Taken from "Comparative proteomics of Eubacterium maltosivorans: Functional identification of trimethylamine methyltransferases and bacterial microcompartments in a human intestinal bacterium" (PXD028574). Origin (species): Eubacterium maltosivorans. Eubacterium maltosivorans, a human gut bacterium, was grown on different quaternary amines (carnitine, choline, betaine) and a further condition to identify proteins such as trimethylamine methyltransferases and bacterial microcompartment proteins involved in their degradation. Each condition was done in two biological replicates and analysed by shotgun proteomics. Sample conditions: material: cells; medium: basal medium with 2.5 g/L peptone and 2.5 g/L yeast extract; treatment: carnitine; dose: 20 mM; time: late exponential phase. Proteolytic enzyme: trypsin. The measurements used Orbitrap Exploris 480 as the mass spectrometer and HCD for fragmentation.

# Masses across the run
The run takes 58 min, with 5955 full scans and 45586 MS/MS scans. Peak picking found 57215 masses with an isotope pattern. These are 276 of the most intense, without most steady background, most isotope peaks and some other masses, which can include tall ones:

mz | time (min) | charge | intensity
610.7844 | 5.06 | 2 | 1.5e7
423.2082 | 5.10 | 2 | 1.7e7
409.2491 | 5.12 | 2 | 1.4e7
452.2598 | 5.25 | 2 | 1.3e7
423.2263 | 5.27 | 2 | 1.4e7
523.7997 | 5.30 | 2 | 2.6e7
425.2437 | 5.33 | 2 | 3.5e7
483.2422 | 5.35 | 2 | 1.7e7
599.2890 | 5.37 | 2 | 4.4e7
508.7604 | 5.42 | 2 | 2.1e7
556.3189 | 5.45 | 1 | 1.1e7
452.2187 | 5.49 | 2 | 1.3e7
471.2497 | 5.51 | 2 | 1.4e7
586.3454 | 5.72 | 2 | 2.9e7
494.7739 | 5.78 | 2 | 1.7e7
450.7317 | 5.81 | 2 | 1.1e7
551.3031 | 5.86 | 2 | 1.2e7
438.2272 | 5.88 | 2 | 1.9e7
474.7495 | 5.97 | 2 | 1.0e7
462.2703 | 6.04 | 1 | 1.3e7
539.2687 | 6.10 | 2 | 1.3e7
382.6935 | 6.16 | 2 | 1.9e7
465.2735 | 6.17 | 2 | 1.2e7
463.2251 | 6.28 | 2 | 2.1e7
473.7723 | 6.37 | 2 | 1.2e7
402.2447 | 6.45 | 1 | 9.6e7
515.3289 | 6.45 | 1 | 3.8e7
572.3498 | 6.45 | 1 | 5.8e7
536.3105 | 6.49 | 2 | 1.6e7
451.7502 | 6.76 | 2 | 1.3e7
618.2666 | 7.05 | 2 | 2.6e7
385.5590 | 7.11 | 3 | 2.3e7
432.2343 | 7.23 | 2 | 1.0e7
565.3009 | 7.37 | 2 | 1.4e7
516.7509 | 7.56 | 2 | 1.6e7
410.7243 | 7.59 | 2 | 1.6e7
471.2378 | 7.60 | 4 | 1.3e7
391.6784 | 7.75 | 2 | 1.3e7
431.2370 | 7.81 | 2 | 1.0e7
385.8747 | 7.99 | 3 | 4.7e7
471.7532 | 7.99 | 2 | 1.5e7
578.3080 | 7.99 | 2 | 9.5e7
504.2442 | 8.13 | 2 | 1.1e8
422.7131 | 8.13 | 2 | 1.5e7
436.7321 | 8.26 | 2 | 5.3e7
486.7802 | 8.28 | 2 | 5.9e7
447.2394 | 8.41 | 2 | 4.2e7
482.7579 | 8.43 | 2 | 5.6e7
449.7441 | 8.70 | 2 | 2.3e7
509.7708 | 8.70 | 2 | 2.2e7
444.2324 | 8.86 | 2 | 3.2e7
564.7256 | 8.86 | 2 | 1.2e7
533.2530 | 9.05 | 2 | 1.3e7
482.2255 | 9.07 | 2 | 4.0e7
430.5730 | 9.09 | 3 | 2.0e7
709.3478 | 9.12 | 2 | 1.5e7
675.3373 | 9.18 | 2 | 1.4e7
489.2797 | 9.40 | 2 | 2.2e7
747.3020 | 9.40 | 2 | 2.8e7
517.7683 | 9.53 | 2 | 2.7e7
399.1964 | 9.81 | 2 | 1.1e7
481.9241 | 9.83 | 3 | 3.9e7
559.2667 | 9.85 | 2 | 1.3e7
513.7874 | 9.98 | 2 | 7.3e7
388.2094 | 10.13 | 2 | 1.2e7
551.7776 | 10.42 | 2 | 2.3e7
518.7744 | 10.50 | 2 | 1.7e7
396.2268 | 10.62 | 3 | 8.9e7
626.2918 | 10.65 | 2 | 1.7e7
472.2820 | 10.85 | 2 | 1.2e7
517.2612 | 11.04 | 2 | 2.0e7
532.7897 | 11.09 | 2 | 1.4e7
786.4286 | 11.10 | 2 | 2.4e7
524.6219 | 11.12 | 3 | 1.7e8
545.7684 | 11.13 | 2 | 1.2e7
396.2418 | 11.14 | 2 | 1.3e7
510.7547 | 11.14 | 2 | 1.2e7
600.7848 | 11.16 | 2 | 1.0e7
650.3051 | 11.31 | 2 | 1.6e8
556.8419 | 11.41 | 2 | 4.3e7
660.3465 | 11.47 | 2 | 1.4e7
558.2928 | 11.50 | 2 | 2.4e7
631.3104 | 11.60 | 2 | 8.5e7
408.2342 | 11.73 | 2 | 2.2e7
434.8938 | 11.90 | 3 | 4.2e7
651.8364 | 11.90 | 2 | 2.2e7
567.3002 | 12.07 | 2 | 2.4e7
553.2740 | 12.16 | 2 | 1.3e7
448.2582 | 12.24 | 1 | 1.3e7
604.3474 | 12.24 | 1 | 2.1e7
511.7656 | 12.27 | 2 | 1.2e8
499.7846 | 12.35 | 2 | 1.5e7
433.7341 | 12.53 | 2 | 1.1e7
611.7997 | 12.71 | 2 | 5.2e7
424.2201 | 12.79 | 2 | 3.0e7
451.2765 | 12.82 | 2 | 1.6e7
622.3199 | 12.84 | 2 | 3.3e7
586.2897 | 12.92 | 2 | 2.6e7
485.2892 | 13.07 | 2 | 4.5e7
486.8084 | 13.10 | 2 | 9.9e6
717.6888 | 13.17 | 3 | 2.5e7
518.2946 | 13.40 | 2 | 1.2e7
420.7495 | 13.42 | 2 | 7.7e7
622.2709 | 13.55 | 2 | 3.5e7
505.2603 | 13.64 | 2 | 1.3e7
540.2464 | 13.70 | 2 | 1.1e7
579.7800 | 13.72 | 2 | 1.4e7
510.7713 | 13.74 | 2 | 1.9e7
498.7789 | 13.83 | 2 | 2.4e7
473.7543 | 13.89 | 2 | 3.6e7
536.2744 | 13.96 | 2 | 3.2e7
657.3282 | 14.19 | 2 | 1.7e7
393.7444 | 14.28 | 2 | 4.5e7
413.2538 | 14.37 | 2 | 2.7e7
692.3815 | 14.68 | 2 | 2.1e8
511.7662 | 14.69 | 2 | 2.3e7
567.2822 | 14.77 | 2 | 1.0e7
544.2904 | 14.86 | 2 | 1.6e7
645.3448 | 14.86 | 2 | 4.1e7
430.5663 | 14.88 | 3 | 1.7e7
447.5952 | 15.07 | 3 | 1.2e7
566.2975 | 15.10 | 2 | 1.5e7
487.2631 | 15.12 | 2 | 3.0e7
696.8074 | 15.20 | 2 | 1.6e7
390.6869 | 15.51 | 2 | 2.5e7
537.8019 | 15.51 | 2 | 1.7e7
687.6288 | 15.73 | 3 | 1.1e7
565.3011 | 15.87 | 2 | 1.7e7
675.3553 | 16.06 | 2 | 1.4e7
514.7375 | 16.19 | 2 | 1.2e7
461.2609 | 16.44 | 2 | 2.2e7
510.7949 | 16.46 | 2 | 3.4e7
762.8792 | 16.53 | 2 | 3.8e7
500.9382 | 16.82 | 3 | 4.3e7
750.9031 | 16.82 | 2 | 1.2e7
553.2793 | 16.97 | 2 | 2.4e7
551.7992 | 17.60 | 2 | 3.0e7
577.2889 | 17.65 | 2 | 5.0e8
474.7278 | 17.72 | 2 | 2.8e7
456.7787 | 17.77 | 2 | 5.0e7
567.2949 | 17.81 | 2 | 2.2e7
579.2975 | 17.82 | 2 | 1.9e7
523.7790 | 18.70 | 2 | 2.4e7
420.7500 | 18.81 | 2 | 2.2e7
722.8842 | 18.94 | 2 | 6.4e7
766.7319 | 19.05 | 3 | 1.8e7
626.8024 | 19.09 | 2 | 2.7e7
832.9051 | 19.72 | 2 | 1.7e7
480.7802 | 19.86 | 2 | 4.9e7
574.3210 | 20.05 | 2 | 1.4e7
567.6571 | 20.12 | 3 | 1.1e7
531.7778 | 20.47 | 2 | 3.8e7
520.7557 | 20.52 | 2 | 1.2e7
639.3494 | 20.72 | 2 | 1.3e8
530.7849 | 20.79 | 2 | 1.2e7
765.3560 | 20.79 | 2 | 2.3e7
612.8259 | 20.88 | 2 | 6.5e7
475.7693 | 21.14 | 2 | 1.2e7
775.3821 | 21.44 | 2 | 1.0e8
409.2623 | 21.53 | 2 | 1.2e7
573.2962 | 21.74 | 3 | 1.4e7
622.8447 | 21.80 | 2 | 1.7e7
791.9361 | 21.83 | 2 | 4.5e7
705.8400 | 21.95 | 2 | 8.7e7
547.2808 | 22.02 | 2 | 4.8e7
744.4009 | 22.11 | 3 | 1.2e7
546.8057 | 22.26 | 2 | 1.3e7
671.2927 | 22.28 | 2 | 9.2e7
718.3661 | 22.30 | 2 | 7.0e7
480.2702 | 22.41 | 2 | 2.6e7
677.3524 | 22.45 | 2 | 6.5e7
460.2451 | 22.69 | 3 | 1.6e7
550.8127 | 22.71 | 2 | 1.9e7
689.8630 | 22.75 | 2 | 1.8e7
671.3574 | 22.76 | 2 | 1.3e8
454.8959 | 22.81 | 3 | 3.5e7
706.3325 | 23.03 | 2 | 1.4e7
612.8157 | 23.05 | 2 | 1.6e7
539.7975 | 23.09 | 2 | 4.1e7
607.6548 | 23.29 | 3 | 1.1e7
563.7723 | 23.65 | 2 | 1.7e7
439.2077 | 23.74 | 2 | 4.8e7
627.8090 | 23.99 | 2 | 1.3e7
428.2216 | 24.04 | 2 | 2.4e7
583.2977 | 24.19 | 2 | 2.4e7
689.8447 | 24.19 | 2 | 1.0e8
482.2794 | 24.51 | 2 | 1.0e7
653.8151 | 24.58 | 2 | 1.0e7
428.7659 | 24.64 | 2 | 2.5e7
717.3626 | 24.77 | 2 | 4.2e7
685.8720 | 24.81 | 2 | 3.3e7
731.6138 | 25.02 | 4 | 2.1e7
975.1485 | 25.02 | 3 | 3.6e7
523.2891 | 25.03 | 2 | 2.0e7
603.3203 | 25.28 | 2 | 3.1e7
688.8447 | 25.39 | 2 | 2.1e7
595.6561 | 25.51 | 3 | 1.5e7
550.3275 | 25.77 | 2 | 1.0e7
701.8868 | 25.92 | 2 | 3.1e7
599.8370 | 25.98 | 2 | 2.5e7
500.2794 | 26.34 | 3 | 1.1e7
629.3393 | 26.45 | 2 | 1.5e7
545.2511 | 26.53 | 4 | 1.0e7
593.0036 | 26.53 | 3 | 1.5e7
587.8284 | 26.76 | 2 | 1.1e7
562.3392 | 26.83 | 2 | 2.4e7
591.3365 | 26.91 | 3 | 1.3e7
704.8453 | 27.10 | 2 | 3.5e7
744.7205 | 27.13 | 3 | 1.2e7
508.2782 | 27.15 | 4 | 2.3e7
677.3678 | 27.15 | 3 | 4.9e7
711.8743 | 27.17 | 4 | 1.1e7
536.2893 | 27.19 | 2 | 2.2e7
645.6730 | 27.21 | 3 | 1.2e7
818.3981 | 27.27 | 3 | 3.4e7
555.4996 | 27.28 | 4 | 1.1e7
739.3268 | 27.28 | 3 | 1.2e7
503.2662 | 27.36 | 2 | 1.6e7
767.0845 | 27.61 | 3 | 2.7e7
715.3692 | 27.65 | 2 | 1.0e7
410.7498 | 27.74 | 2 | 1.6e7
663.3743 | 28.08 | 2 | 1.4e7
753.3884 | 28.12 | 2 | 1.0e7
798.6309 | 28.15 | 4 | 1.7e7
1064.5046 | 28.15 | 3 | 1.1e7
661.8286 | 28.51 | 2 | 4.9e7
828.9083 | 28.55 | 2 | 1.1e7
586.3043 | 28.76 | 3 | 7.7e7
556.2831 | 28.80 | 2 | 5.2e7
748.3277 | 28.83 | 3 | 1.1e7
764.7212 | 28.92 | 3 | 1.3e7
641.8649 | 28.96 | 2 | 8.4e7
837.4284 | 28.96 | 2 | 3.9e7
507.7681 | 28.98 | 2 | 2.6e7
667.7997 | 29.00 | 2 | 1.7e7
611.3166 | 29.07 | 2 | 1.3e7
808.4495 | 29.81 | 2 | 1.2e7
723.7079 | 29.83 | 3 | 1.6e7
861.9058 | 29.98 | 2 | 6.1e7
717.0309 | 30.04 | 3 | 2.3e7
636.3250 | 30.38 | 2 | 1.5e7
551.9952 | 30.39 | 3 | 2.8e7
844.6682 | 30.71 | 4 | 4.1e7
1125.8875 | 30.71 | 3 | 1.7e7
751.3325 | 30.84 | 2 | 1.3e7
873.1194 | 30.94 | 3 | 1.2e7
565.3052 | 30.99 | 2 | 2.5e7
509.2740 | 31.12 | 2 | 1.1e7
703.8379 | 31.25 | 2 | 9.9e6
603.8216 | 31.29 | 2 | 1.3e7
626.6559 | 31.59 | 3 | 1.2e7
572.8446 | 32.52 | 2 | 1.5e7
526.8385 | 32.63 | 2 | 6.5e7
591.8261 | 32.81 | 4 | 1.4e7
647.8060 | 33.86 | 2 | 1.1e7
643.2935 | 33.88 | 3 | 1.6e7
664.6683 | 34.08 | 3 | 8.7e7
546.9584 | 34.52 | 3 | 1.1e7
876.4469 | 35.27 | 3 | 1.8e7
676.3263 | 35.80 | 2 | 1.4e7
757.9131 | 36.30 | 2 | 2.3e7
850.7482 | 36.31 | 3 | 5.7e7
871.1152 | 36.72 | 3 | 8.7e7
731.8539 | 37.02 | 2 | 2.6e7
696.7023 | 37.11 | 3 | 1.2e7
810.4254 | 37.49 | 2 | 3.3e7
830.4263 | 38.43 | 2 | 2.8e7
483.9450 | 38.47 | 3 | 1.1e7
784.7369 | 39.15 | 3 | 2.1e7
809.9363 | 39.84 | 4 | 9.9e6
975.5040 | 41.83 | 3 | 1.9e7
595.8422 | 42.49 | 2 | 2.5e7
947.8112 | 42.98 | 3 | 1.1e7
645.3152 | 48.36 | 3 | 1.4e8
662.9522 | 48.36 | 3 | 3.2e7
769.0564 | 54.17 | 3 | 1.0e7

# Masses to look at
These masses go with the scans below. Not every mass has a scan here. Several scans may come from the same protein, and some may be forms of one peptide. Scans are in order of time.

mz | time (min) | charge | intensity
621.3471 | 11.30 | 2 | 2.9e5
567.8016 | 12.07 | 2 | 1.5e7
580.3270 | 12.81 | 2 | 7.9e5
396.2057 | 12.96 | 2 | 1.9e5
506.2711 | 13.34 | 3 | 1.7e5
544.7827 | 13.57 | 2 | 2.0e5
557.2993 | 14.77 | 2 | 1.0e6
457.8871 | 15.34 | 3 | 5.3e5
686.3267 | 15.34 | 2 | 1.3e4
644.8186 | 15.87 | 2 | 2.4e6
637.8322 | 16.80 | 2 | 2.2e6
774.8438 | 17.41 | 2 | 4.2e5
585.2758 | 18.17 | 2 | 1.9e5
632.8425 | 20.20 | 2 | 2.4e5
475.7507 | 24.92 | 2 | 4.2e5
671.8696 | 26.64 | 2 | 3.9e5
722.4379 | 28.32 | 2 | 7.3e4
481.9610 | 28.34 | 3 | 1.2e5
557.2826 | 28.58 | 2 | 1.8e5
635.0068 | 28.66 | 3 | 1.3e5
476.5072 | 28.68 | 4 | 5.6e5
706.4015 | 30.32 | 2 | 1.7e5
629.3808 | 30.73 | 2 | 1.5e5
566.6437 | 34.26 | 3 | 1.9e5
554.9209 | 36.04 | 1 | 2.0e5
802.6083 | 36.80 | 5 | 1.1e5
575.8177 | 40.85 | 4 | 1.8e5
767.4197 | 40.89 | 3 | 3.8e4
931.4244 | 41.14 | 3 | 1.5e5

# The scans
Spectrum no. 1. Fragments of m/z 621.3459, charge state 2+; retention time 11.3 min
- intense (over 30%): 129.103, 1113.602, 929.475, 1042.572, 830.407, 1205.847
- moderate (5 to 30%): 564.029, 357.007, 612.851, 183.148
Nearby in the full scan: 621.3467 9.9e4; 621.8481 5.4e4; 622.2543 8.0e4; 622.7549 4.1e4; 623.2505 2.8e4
Candidate sequences: {"KAIVQYYQTK": 0.90}
From: alanine transaminase (CPZ25_008650, A0A4V1GLY4)
Explained peaks: 129.103 (y1-H2O) | 830.407 (y6) | 929.475 (y7) | 1042.572 (y8) | 1113.602 (y9)

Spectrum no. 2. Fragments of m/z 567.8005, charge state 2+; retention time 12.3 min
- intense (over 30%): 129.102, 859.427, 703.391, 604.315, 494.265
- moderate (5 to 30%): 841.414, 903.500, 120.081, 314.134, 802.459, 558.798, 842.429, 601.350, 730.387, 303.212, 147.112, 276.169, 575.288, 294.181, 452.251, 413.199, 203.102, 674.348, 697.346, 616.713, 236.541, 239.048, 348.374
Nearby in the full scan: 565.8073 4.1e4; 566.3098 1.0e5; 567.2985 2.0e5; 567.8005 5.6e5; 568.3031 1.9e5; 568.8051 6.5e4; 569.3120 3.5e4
Candidate sequences: {"FKEEGIHFK": 0.99}
From: Redox-sensing transcriptional repressor Rex (rex, A0A4P9CBU5)
Explained peaks: 120.081 (imm. F) | 129.102 (y1-H2O) | 147.112 (y1) | 276.169 (b2) | 294.181 (y2) | 494.265 (y8^2) | 558.798 (p-H2O^2) | 601.350 (y5) | 730.387 (y6) | 841.414 (b7) | 859.427 (y7)
Apparently also in the isolation window: ETTVVWDRK [z=2] - 303.212 (y2) | 604.315 (y4) | 703.391 (y5) | 802.459 (y6) | 903.500 (y7)

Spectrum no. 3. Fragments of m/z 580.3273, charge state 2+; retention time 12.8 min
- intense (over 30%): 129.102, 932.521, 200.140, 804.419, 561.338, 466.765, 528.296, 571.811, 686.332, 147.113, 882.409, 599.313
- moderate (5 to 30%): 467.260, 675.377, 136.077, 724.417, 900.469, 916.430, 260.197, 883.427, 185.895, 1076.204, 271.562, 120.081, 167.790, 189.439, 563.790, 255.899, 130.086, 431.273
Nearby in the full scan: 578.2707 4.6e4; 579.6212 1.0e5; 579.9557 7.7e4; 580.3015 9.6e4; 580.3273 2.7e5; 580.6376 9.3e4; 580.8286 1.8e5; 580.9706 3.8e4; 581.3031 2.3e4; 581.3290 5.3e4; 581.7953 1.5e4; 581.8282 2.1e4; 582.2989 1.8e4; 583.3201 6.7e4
Candidate sequences: {"NLKENPGFIK": 0.99}
From: Proline--tRNA ligase (proS, A0A4P9CCC4)
Explained peaks: 120.081 (imm. F) | 129.102 (y1-H2O) | 130.086 (y1-NH3) | 147.113 (y1) | 200.140 (a2) | 260.197 (y2) | 466.765 (y8^2) | 467.260 (b4-H2O) | 561.338 (y5) | 571.811 (p-NH3^2) | 599.313 (b5) | 675.377 (y6) | 804.419 (y7) | 883.427 (b8-NH3) | 932.521 (y8)

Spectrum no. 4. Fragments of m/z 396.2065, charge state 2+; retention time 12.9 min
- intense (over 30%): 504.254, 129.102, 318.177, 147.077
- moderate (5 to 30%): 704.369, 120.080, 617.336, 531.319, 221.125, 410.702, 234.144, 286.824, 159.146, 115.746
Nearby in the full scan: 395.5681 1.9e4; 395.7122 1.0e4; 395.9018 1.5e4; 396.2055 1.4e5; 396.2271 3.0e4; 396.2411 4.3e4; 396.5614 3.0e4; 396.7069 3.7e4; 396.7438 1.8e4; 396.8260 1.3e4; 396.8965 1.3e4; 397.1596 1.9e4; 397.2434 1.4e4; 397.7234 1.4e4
Candidate sequences: {"SSIWGNK": 0.99}
From: Chorismate synthase (aroC, A0A4P9CB87)
Explained peaks: 129.102 (y1-H2O) | 147.077 (a2) | 318.177 (y3) | 504.254 (y4) | 617.336 (y5) | 704.369 (y6)

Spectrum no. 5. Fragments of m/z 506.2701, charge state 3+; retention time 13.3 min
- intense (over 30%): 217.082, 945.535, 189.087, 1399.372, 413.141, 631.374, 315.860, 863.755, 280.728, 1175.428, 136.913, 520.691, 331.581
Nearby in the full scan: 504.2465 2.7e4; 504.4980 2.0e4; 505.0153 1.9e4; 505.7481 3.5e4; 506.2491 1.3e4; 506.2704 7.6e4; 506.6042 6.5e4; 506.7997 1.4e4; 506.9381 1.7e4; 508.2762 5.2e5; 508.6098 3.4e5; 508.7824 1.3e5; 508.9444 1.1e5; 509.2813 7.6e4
Candidate sequences: {"SENQLSAGVLEKNK": 0.60, "none of these": 0.40}
From: Uroporphyrinogen decarboxylase (CPZ25_002775, A0A4P9C6Q8), if the peptide is right
Explained peaks: 189.087 (a2) | 217.082 (b2) | 631.374 (y5) | 945.535 (y9)

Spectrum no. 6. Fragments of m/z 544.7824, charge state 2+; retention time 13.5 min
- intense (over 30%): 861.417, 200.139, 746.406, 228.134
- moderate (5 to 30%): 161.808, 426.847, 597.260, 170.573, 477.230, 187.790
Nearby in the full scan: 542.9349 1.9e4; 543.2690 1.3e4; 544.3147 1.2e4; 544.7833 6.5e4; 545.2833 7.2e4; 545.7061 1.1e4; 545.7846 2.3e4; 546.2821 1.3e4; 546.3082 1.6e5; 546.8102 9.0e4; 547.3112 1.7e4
Candidate sequences: {"NLDAIDQATK": 0.60, "none of these": 0.40}
From: Uroporphyrinogen decarboxylase (CPZ25_002775, A0A4P9C6Q8), if the peptide is right
Explained peaks: 200.139 (a2) | 228.134 (b2) | 746.406 (y7) | 861.417 (y8)

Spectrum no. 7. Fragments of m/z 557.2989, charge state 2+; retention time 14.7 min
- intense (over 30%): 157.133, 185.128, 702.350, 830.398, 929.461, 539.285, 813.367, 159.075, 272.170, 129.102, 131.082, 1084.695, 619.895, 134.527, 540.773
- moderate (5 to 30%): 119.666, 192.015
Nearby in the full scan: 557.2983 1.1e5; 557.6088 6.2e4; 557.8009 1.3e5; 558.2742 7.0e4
Candidate sequences: {"AIVQYYQTK": 0.99}
From: alanine transaminase (CPZ25_008650, A0A4V1GLY4)
Explained peaks: 129.102 (y1-H2O) | 157.133 (a2) | 185.128 (b2) | 539.285 (y4) | 702.350 (y5) | 813.367 (y6-NH3) | 830.398 (y6) | 929.461 (y7)

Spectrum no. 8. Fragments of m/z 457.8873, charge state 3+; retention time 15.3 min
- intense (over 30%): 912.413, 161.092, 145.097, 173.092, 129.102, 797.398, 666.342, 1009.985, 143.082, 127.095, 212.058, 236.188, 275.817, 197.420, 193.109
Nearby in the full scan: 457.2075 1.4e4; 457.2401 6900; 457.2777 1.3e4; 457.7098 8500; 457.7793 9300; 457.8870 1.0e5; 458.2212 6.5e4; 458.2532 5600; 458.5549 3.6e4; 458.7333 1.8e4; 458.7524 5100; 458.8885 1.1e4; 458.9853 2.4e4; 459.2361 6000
Candidate sequences: {"TSTAVDMDEFKK": 0.90}
From: Proline--tRNA ligase (proS, A0A4P9CCC4)
Explained peaks: 129.102 (y1-H2O) | 161.092 (a2) | 666.342 (y5) | 797.398 (y6) | 912.413 (y7)

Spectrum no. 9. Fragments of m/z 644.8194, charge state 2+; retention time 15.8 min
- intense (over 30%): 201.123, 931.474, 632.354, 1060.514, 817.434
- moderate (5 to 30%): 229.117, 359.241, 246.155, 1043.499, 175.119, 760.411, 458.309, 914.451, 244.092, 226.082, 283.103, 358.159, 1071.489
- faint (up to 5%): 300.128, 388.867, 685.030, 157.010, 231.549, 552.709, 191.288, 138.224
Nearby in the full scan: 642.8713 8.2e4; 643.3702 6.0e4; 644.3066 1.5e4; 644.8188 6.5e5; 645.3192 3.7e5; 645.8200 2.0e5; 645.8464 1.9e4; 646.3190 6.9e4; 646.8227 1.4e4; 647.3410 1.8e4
Candidate sequences: {"DIENGQC[+71.0371]VLAR": 0.90}
From: Proline--tRNA ligase (proS, A0A4P9CCC4)
Explained peaks: 175.119 (y1) | 201.123 (a2) | 226.082 (internal-EN-H2O) | 229.117 (b2) | 244.092 (internal-EN) | 246.155 (y2) | 300.128 (internal-NGQ) | 358.159 (b3) | 359.241 (y3) | 458.309 (y4) | 632.354 (y5) | 760.411 (y6) | 817.434 (y7) | 914.451 (y8-NH3) | 931.474 (y8) | 1060.514 (y9)

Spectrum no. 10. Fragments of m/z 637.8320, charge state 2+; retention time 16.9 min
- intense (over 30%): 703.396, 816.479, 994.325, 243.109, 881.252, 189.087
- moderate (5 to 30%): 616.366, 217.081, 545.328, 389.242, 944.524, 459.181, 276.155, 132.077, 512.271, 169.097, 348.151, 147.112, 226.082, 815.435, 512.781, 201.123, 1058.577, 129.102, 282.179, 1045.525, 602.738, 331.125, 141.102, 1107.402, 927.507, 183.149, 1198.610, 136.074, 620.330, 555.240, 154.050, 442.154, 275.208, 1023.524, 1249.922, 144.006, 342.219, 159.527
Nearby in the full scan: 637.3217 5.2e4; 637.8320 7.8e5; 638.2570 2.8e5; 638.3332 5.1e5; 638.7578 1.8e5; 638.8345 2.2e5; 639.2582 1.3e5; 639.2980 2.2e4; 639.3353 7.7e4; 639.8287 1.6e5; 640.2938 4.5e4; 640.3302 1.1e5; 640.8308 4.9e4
Candidate sequences: {"SENQLSAGVLEK": 0.99}
From: Uroporphyrinogen decarboxylase (CPZ25_002775, A0A4P9C6Q8)
Explained peaks: 129.102 (y1-H2O) | 147.112 (y1) | 189.087 (a2) | 201.123 (internal-LS) | 217.081 (b2) | 243.109 (internal-NQ) | 276.155 (y2) | 331.125 (b3) | 389.242 (y3) | 442.154 (b4-NH3) | 459.181 (b4) | 545.328 (y5) | 555.240 (b5-NH3) | 616.366 (y6) | 703.396 (y7) | 816.479 (y8) | 927.507 (y9-NH3) | 1058.577 (y10)

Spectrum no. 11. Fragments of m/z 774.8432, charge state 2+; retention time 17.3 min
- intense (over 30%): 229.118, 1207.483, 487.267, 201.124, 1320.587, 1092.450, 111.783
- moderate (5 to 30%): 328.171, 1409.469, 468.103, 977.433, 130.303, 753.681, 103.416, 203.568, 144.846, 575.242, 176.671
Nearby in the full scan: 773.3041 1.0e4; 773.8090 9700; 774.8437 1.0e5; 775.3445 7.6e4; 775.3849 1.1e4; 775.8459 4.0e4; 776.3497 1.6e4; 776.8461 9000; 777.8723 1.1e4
Candidate sequences: {"VELDDSDSNSPGWK": 0.90}
From: Proline--tRNA ligase (proS, A0A4P9CCC4)
Explained peaks: 201.124 (a2) | 229.118 (b2) | 487.267 (y4) | 977.433 (y9) | 1092.450 (y10) | 1207.483 (y11)

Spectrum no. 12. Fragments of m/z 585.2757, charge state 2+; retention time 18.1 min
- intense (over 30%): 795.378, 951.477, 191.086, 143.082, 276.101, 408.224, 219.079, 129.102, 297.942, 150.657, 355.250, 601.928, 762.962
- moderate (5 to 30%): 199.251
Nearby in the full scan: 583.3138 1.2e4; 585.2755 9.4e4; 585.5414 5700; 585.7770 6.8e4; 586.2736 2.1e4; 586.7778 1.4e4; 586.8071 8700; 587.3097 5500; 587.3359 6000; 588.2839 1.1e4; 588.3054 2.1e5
Candidate sequences: {"SMGVMQQGFGK": 0.90}
From: Uroporphyrinogen decarboxylase (CPZ25_002775, A0A4P9C6Q8)
Explained peaks: 129.102 (y1-H2O) | 191.086 (a2) | 219.079 (b2) | 276.101 (b3) | 408.224 (y4) | 795.378 (y7) | 951.477 (y9)

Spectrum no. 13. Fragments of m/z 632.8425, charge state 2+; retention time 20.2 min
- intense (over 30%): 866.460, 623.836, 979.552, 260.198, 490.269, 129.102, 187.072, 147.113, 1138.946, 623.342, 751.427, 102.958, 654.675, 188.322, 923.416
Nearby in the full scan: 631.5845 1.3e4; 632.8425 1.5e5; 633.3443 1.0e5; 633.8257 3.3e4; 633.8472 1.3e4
Candidate sequences: {"EGVLDKAYELK": 0.99}
From: Proline--tRNA ligase (proS, A0A4P9CCC4)
Explained peaks: 129.102 (y1-H2O) | 147.113 (y1) | 187.072 (b2) | 260.198 (y2) | 490.269 (y8^2) | 623.342 (y5) | 623.836 (p-H2O^2) | 751.427 (y6) | 866.460 (y7) | 979.552 (y8)

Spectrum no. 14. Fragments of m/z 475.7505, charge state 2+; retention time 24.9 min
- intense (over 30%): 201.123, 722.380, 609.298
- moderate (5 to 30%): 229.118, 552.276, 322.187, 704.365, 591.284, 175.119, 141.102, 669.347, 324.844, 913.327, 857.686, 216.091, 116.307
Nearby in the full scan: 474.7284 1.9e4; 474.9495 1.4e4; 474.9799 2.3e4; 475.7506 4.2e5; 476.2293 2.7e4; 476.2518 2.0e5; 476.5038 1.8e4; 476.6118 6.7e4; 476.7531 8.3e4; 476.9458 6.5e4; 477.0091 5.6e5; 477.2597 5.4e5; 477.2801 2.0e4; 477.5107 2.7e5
Candidate sequences: {"DILGTEFR": 0.99}
From: Proline--tRNA ligase (proS, A0A4P9CCC4)
Explained peaks: 175.119 (y1) | 201.123 (a2) | 229.118 (b2) | 322.187 (y2) | 552.276 (y4) | 591.284 (y5-H2O) | 609.298 (y5) | 704.365 (y6-H2O) | 722.380 (y6)

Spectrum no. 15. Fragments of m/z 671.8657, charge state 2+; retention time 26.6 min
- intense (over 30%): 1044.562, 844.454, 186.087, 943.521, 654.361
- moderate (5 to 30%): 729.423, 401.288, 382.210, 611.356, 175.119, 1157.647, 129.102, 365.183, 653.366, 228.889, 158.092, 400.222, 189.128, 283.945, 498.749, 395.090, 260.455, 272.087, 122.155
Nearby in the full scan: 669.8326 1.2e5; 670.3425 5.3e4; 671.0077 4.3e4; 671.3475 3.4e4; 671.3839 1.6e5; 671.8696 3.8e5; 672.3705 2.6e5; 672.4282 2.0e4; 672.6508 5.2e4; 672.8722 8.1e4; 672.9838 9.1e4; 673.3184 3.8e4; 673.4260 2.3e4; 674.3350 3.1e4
Candidate sequences: {"ANLTVDNVDLIR": 0.90}
From: Diol dehydratase reactivase subunit alpha (CPZ25_010705, A0A4P9CAF4)
Explained peaks: 158.092 (a2) | 175.119 (y1) | 186.087 (b2) | 382.210 (b4-H2O) | 400.222 (b4) | 401.288 (y3) | 729.423 (y6) | 844.454 (y7) | 943.521 (y8) | 1044.562 (y9) | 1157.647 (y10)

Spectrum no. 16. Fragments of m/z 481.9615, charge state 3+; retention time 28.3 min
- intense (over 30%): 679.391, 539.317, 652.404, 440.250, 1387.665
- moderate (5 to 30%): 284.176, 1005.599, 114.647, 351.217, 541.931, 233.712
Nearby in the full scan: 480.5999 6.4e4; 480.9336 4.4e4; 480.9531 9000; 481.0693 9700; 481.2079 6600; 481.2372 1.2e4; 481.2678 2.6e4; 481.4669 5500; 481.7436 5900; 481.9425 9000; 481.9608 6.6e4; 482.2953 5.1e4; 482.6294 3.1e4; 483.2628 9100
Candidate sequences: {"PTQLVIIPVAQHK": 0.90}
From: Proline--tRNA ligase (proS, A0A4P9CCC4)
Explained peaks: 284.176 (y2) | 440.250 (b4) | 539.317 (b5) | 652.404 (b6) | 679.391 (y6)

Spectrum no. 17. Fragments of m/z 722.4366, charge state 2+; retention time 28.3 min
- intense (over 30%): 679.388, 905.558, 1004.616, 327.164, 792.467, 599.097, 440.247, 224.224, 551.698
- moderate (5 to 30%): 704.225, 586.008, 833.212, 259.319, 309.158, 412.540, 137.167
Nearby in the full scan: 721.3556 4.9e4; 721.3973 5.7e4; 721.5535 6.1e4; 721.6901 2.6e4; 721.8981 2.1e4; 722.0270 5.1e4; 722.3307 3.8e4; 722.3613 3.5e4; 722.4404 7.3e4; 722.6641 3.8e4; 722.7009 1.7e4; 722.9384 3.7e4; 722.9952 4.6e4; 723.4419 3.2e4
Candidate sequences: {"PTQLVIIPVAQHK": 0.90}
From: Proline--tRNA ligase (proS, A0A4P9CCC4)
Explained peaks: 327.164 (b3) | 440.247 (b4) | 679.388 (y6) | 792.467 (y7) | 905.558 (y8) | 1004.616 (y9)

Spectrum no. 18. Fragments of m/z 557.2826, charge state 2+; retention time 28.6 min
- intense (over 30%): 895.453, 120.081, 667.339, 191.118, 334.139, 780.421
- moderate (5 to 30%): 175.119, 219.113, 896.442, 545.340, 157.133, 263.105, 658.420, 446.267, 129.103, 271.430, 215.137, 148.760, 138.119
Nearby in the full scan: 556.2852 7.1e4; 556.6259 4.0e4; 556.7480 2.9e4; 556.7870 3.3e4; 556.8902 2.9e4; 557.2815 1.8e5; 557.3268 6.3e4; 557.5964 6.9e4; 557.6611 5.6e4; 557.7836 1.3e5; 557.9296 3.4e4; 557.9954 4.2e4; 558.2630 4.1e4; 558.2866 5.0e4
Candidate sequences: {"AFDITYLDR": 0.99}
From: Proline--tRNA ligase (proS, A0A4P9CCC4)
Explained peaks: 120.081 (imm. F) | 175.119 (y1) | 191.118 (a2) | 215.137 (internal-IT) | 219.113 (b2) | 334.139 (b3) | 667.339 (y5) | 780.421 (y6) | 895.453 (y7)

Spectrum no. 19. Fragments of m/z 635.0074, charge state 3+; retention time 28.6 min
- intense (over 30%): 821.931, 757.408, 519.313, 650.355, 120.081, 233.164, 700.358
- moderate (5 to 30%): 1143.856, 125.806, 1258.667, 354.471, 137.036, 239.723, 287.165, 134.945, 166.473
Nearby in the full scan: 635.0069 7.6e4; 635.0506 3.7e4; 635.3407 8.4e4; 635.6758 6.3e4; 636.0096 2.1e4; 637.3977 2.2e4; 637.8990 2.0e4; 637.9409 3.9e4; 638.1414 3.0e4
Candidate sequences: {"LFEDVFDGKVPERVPR": 0.90}
From: Uroporphyrinogen decarboxylase (CPZ25_002775, A0A4P9C6Q8)
Explained peaks: 120.081 (imm. F) | 233.164 (a2) | 519.313 (y9^2) | 650.355 (y11^2) | 757.408 (y13^2) | 821.931 (y14^2)

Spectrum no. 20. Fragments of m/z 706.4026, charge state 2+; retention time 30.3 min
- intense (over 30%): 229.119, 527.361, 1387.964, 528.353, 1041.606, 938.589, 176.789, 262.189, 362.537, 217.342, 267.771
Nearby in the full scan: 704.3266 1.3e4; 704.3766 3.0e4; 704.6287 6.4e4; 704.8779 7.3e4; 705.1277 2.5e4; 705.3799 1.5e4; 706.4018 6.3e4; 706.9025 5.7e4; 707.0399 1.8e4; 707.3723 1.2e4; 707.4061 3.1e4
Candidate sequences: {"VEAACNALLPVAIK": 0.90}
From: Uroporphyrinogen decarboxylase (CPZ25_002775, A0A4P9C6Q8)
Explained peaks: 229.119 (b2) | 527.361 (y5) | 938.589 (y9) | 1041.606 (y10)

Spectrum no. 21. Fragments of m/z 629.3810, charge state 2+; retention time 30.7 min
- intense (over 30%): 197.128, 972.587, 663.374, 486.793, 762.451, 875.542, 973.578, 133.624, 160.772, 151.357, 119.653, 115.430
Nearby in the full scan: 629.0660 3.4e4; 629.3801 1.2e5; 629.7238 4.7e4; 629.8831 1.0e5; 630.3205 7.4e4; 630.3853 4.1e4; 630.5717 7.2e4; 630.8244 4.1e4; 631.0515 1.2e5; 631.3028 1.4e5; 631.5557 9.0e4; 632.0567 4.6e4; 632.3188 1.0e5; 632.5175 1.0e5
Candidate sequences: {"LTAPLVFAGAVAK": 0.90}
From: Chorismate synthase (aroC, A0A4P9CB87)
Explained peaks: 197.128 (b2-H2O) | 486.793 (y10^2) | 663.374 (y7) | 762.451 (y8) | 875.542 (y9) | 972.587 (y10)

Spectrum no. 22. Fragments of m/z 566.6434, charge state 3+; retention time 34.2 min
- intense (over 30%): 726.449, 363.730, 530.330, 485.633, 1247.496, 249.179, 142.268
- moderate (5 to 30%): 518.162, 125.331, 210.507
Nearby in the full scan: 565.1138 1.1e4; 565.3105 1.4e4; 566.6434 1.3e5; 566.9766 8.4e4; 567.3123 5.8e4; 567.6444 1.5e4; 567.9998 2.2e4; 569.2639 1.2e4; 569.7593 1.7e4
Candidate sequences: {"EVAEDIMAIPVVVGQK": 0.60, "none of these": 0.40}
From: Proline--tRNA ligase (proS, A0A4P9CCC4), if the peptide is right
Explained peaks: 363.730 (y7^2) | 530.330 (y5) | 726.449 (y7)

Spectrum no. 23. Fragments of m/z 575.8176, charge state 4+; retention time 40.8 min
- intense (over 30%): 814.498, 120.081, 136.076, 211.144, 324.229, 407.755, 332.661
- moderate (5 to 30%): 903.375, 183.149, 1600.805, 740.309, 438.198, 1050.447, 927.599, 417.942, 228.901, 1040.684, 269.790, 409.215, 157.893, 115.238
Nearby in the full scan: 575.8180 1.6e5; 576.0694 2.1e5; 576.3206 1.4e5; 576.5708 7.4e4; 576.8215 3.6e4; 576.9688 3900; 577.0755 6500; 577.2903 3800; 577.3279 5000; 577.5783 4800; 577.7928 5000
Candidate sequences: {"ATGHQNMYFPLLIPESLLKK": 0.90}
From: Proline--tRNA ligase (proS, A0A4P9CCC4)
Explained peaks: 120.081 (imm. F) | 136.076 (imm. Y) | 183.149 (internal-PL-CO) | 211.144 (internal-PL) | 324.229 (internal-PLL) | 407.755 (y7^2) | 740.309 (b7) | 814.498 (y7) | 903.375 (b8) | 927.599 (y8) | 1040.684 (y9) | 1050.447 (b9)

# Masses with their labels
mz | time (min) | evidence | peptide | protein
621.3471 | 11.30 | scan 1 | KAIVQYYQTK | alanine transaminase (A0A4V1GLY4)
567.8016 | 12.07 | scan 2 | FKEEGIHFK | rex
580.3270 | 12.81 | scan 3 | NLKENPGFIK | proS
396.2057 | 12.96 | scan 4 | SSIWGNK | aroC
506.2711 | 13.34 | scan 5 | SENQLSAGVLEKNK (uncertain) | Uroporphyrinogen decarboxylase (A0A4P9C6Q8), if the peptide is right
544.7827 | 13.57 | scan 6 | NLDAIDQATK (uncertain) | Uroporphyrinogen decarboxylase (A0A4P9C6Q8), if the peptide is right
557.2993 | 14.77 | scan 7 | AIVQYYQTK | alanine transaminase (A0A4V1GLY4)
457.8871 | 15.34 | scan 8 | TSTAVDMDEFKK | proS
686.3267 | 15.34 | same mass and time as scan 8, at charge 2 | TSTAVDMDEFKK | proS
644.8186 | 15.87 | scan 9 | DIENGQC[+71.0371]VLAR | proS
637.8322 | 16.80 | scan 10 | SENQLSAGVLEK | Uroporphyrinogen decarboxylase (A0A4P9C6Q8)
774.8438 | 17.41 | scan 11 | VELDDSDSNSPGWK | proS
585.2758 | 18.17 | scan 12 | SMGVMQQGFGK | Uroporphyrinogen decarboxylase (A0A4P9C6Q8)
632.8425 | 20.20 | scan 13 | EGVLDKAYELK | proS
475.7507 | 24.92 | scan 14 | DILGTEFR | proS
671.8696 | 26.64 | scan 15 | ANLTVDNVDLIR | Diol dehydratase reactivase subunit alpha (A0A4P9CAF4)
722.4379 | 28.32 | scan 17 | PTQLVIIPVAQHK | proS
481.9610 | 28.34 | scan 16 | PTQLVIIPVAQHK | proS
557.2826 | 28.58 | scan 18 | AFDITYLDR | proS
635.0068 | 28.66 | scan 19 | LFEDVFDGKVPERVPR | Uroporphyrinogen decarboxylase (A0A4P9C6Q8)
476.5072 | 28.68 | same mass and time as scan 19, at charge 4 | LFEDVFDGKVPERVPR | Uroporphyrinogen decarboxylase (A0A4P9C6Q8)
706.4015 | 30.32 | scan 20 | VEAACNALLPVAIK | Uroporphyrinogen decarboxylase (A0A4P9C6Q8)
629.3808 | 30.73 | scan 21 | LTAPLVFAGAVAK | aroC
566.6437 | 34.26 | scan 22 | EVAEDIMAIPVVVGQK (uncertain) | proS, if the peptide is right
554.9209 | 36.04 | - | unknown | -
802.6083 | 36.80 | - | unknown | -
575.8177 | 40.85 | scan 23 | ATGHQNMYFPLLIPESLLKK | proS
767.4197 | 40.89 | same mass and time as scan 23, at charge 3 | ATGHQNMYFPLLIPESLLKK | proS
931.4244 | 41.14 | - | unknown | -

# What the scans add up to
- Scans 1 and 7: 2 peptides of alanine transaminase (CPZ25_008650, A0A4V1GLY4). These scans cover residues 79-88 of its 405 residues.
- Scans 3, 8, 9, 11, 13, 14, 16, 17, 18 and 23: 9 peptides of Proline--tRNA ligase (proS, A0A4P9CCC4). These scans cover residues 65-84, 244-252, 292-337, 356-366 and 407-428 of its 483 residues. Scan 22 may belong here too.
- Scans 4 and 21: 2 peptides of Chorismate synthase (aroC, A0A4P9CB87). These scans cover residues 2-8 and 130-142 of its 357 residues.
- Scans 10, 12, 19 and 20: 4 peptides of Uroporphyrinogen decarboxylase (CPZ25_002775, A0A4P9C6Q8). These scans cover residues 2-13, 16-31, 158-168 and 213-226 of its 386 residues. Scans 5 and 6 may belong here too.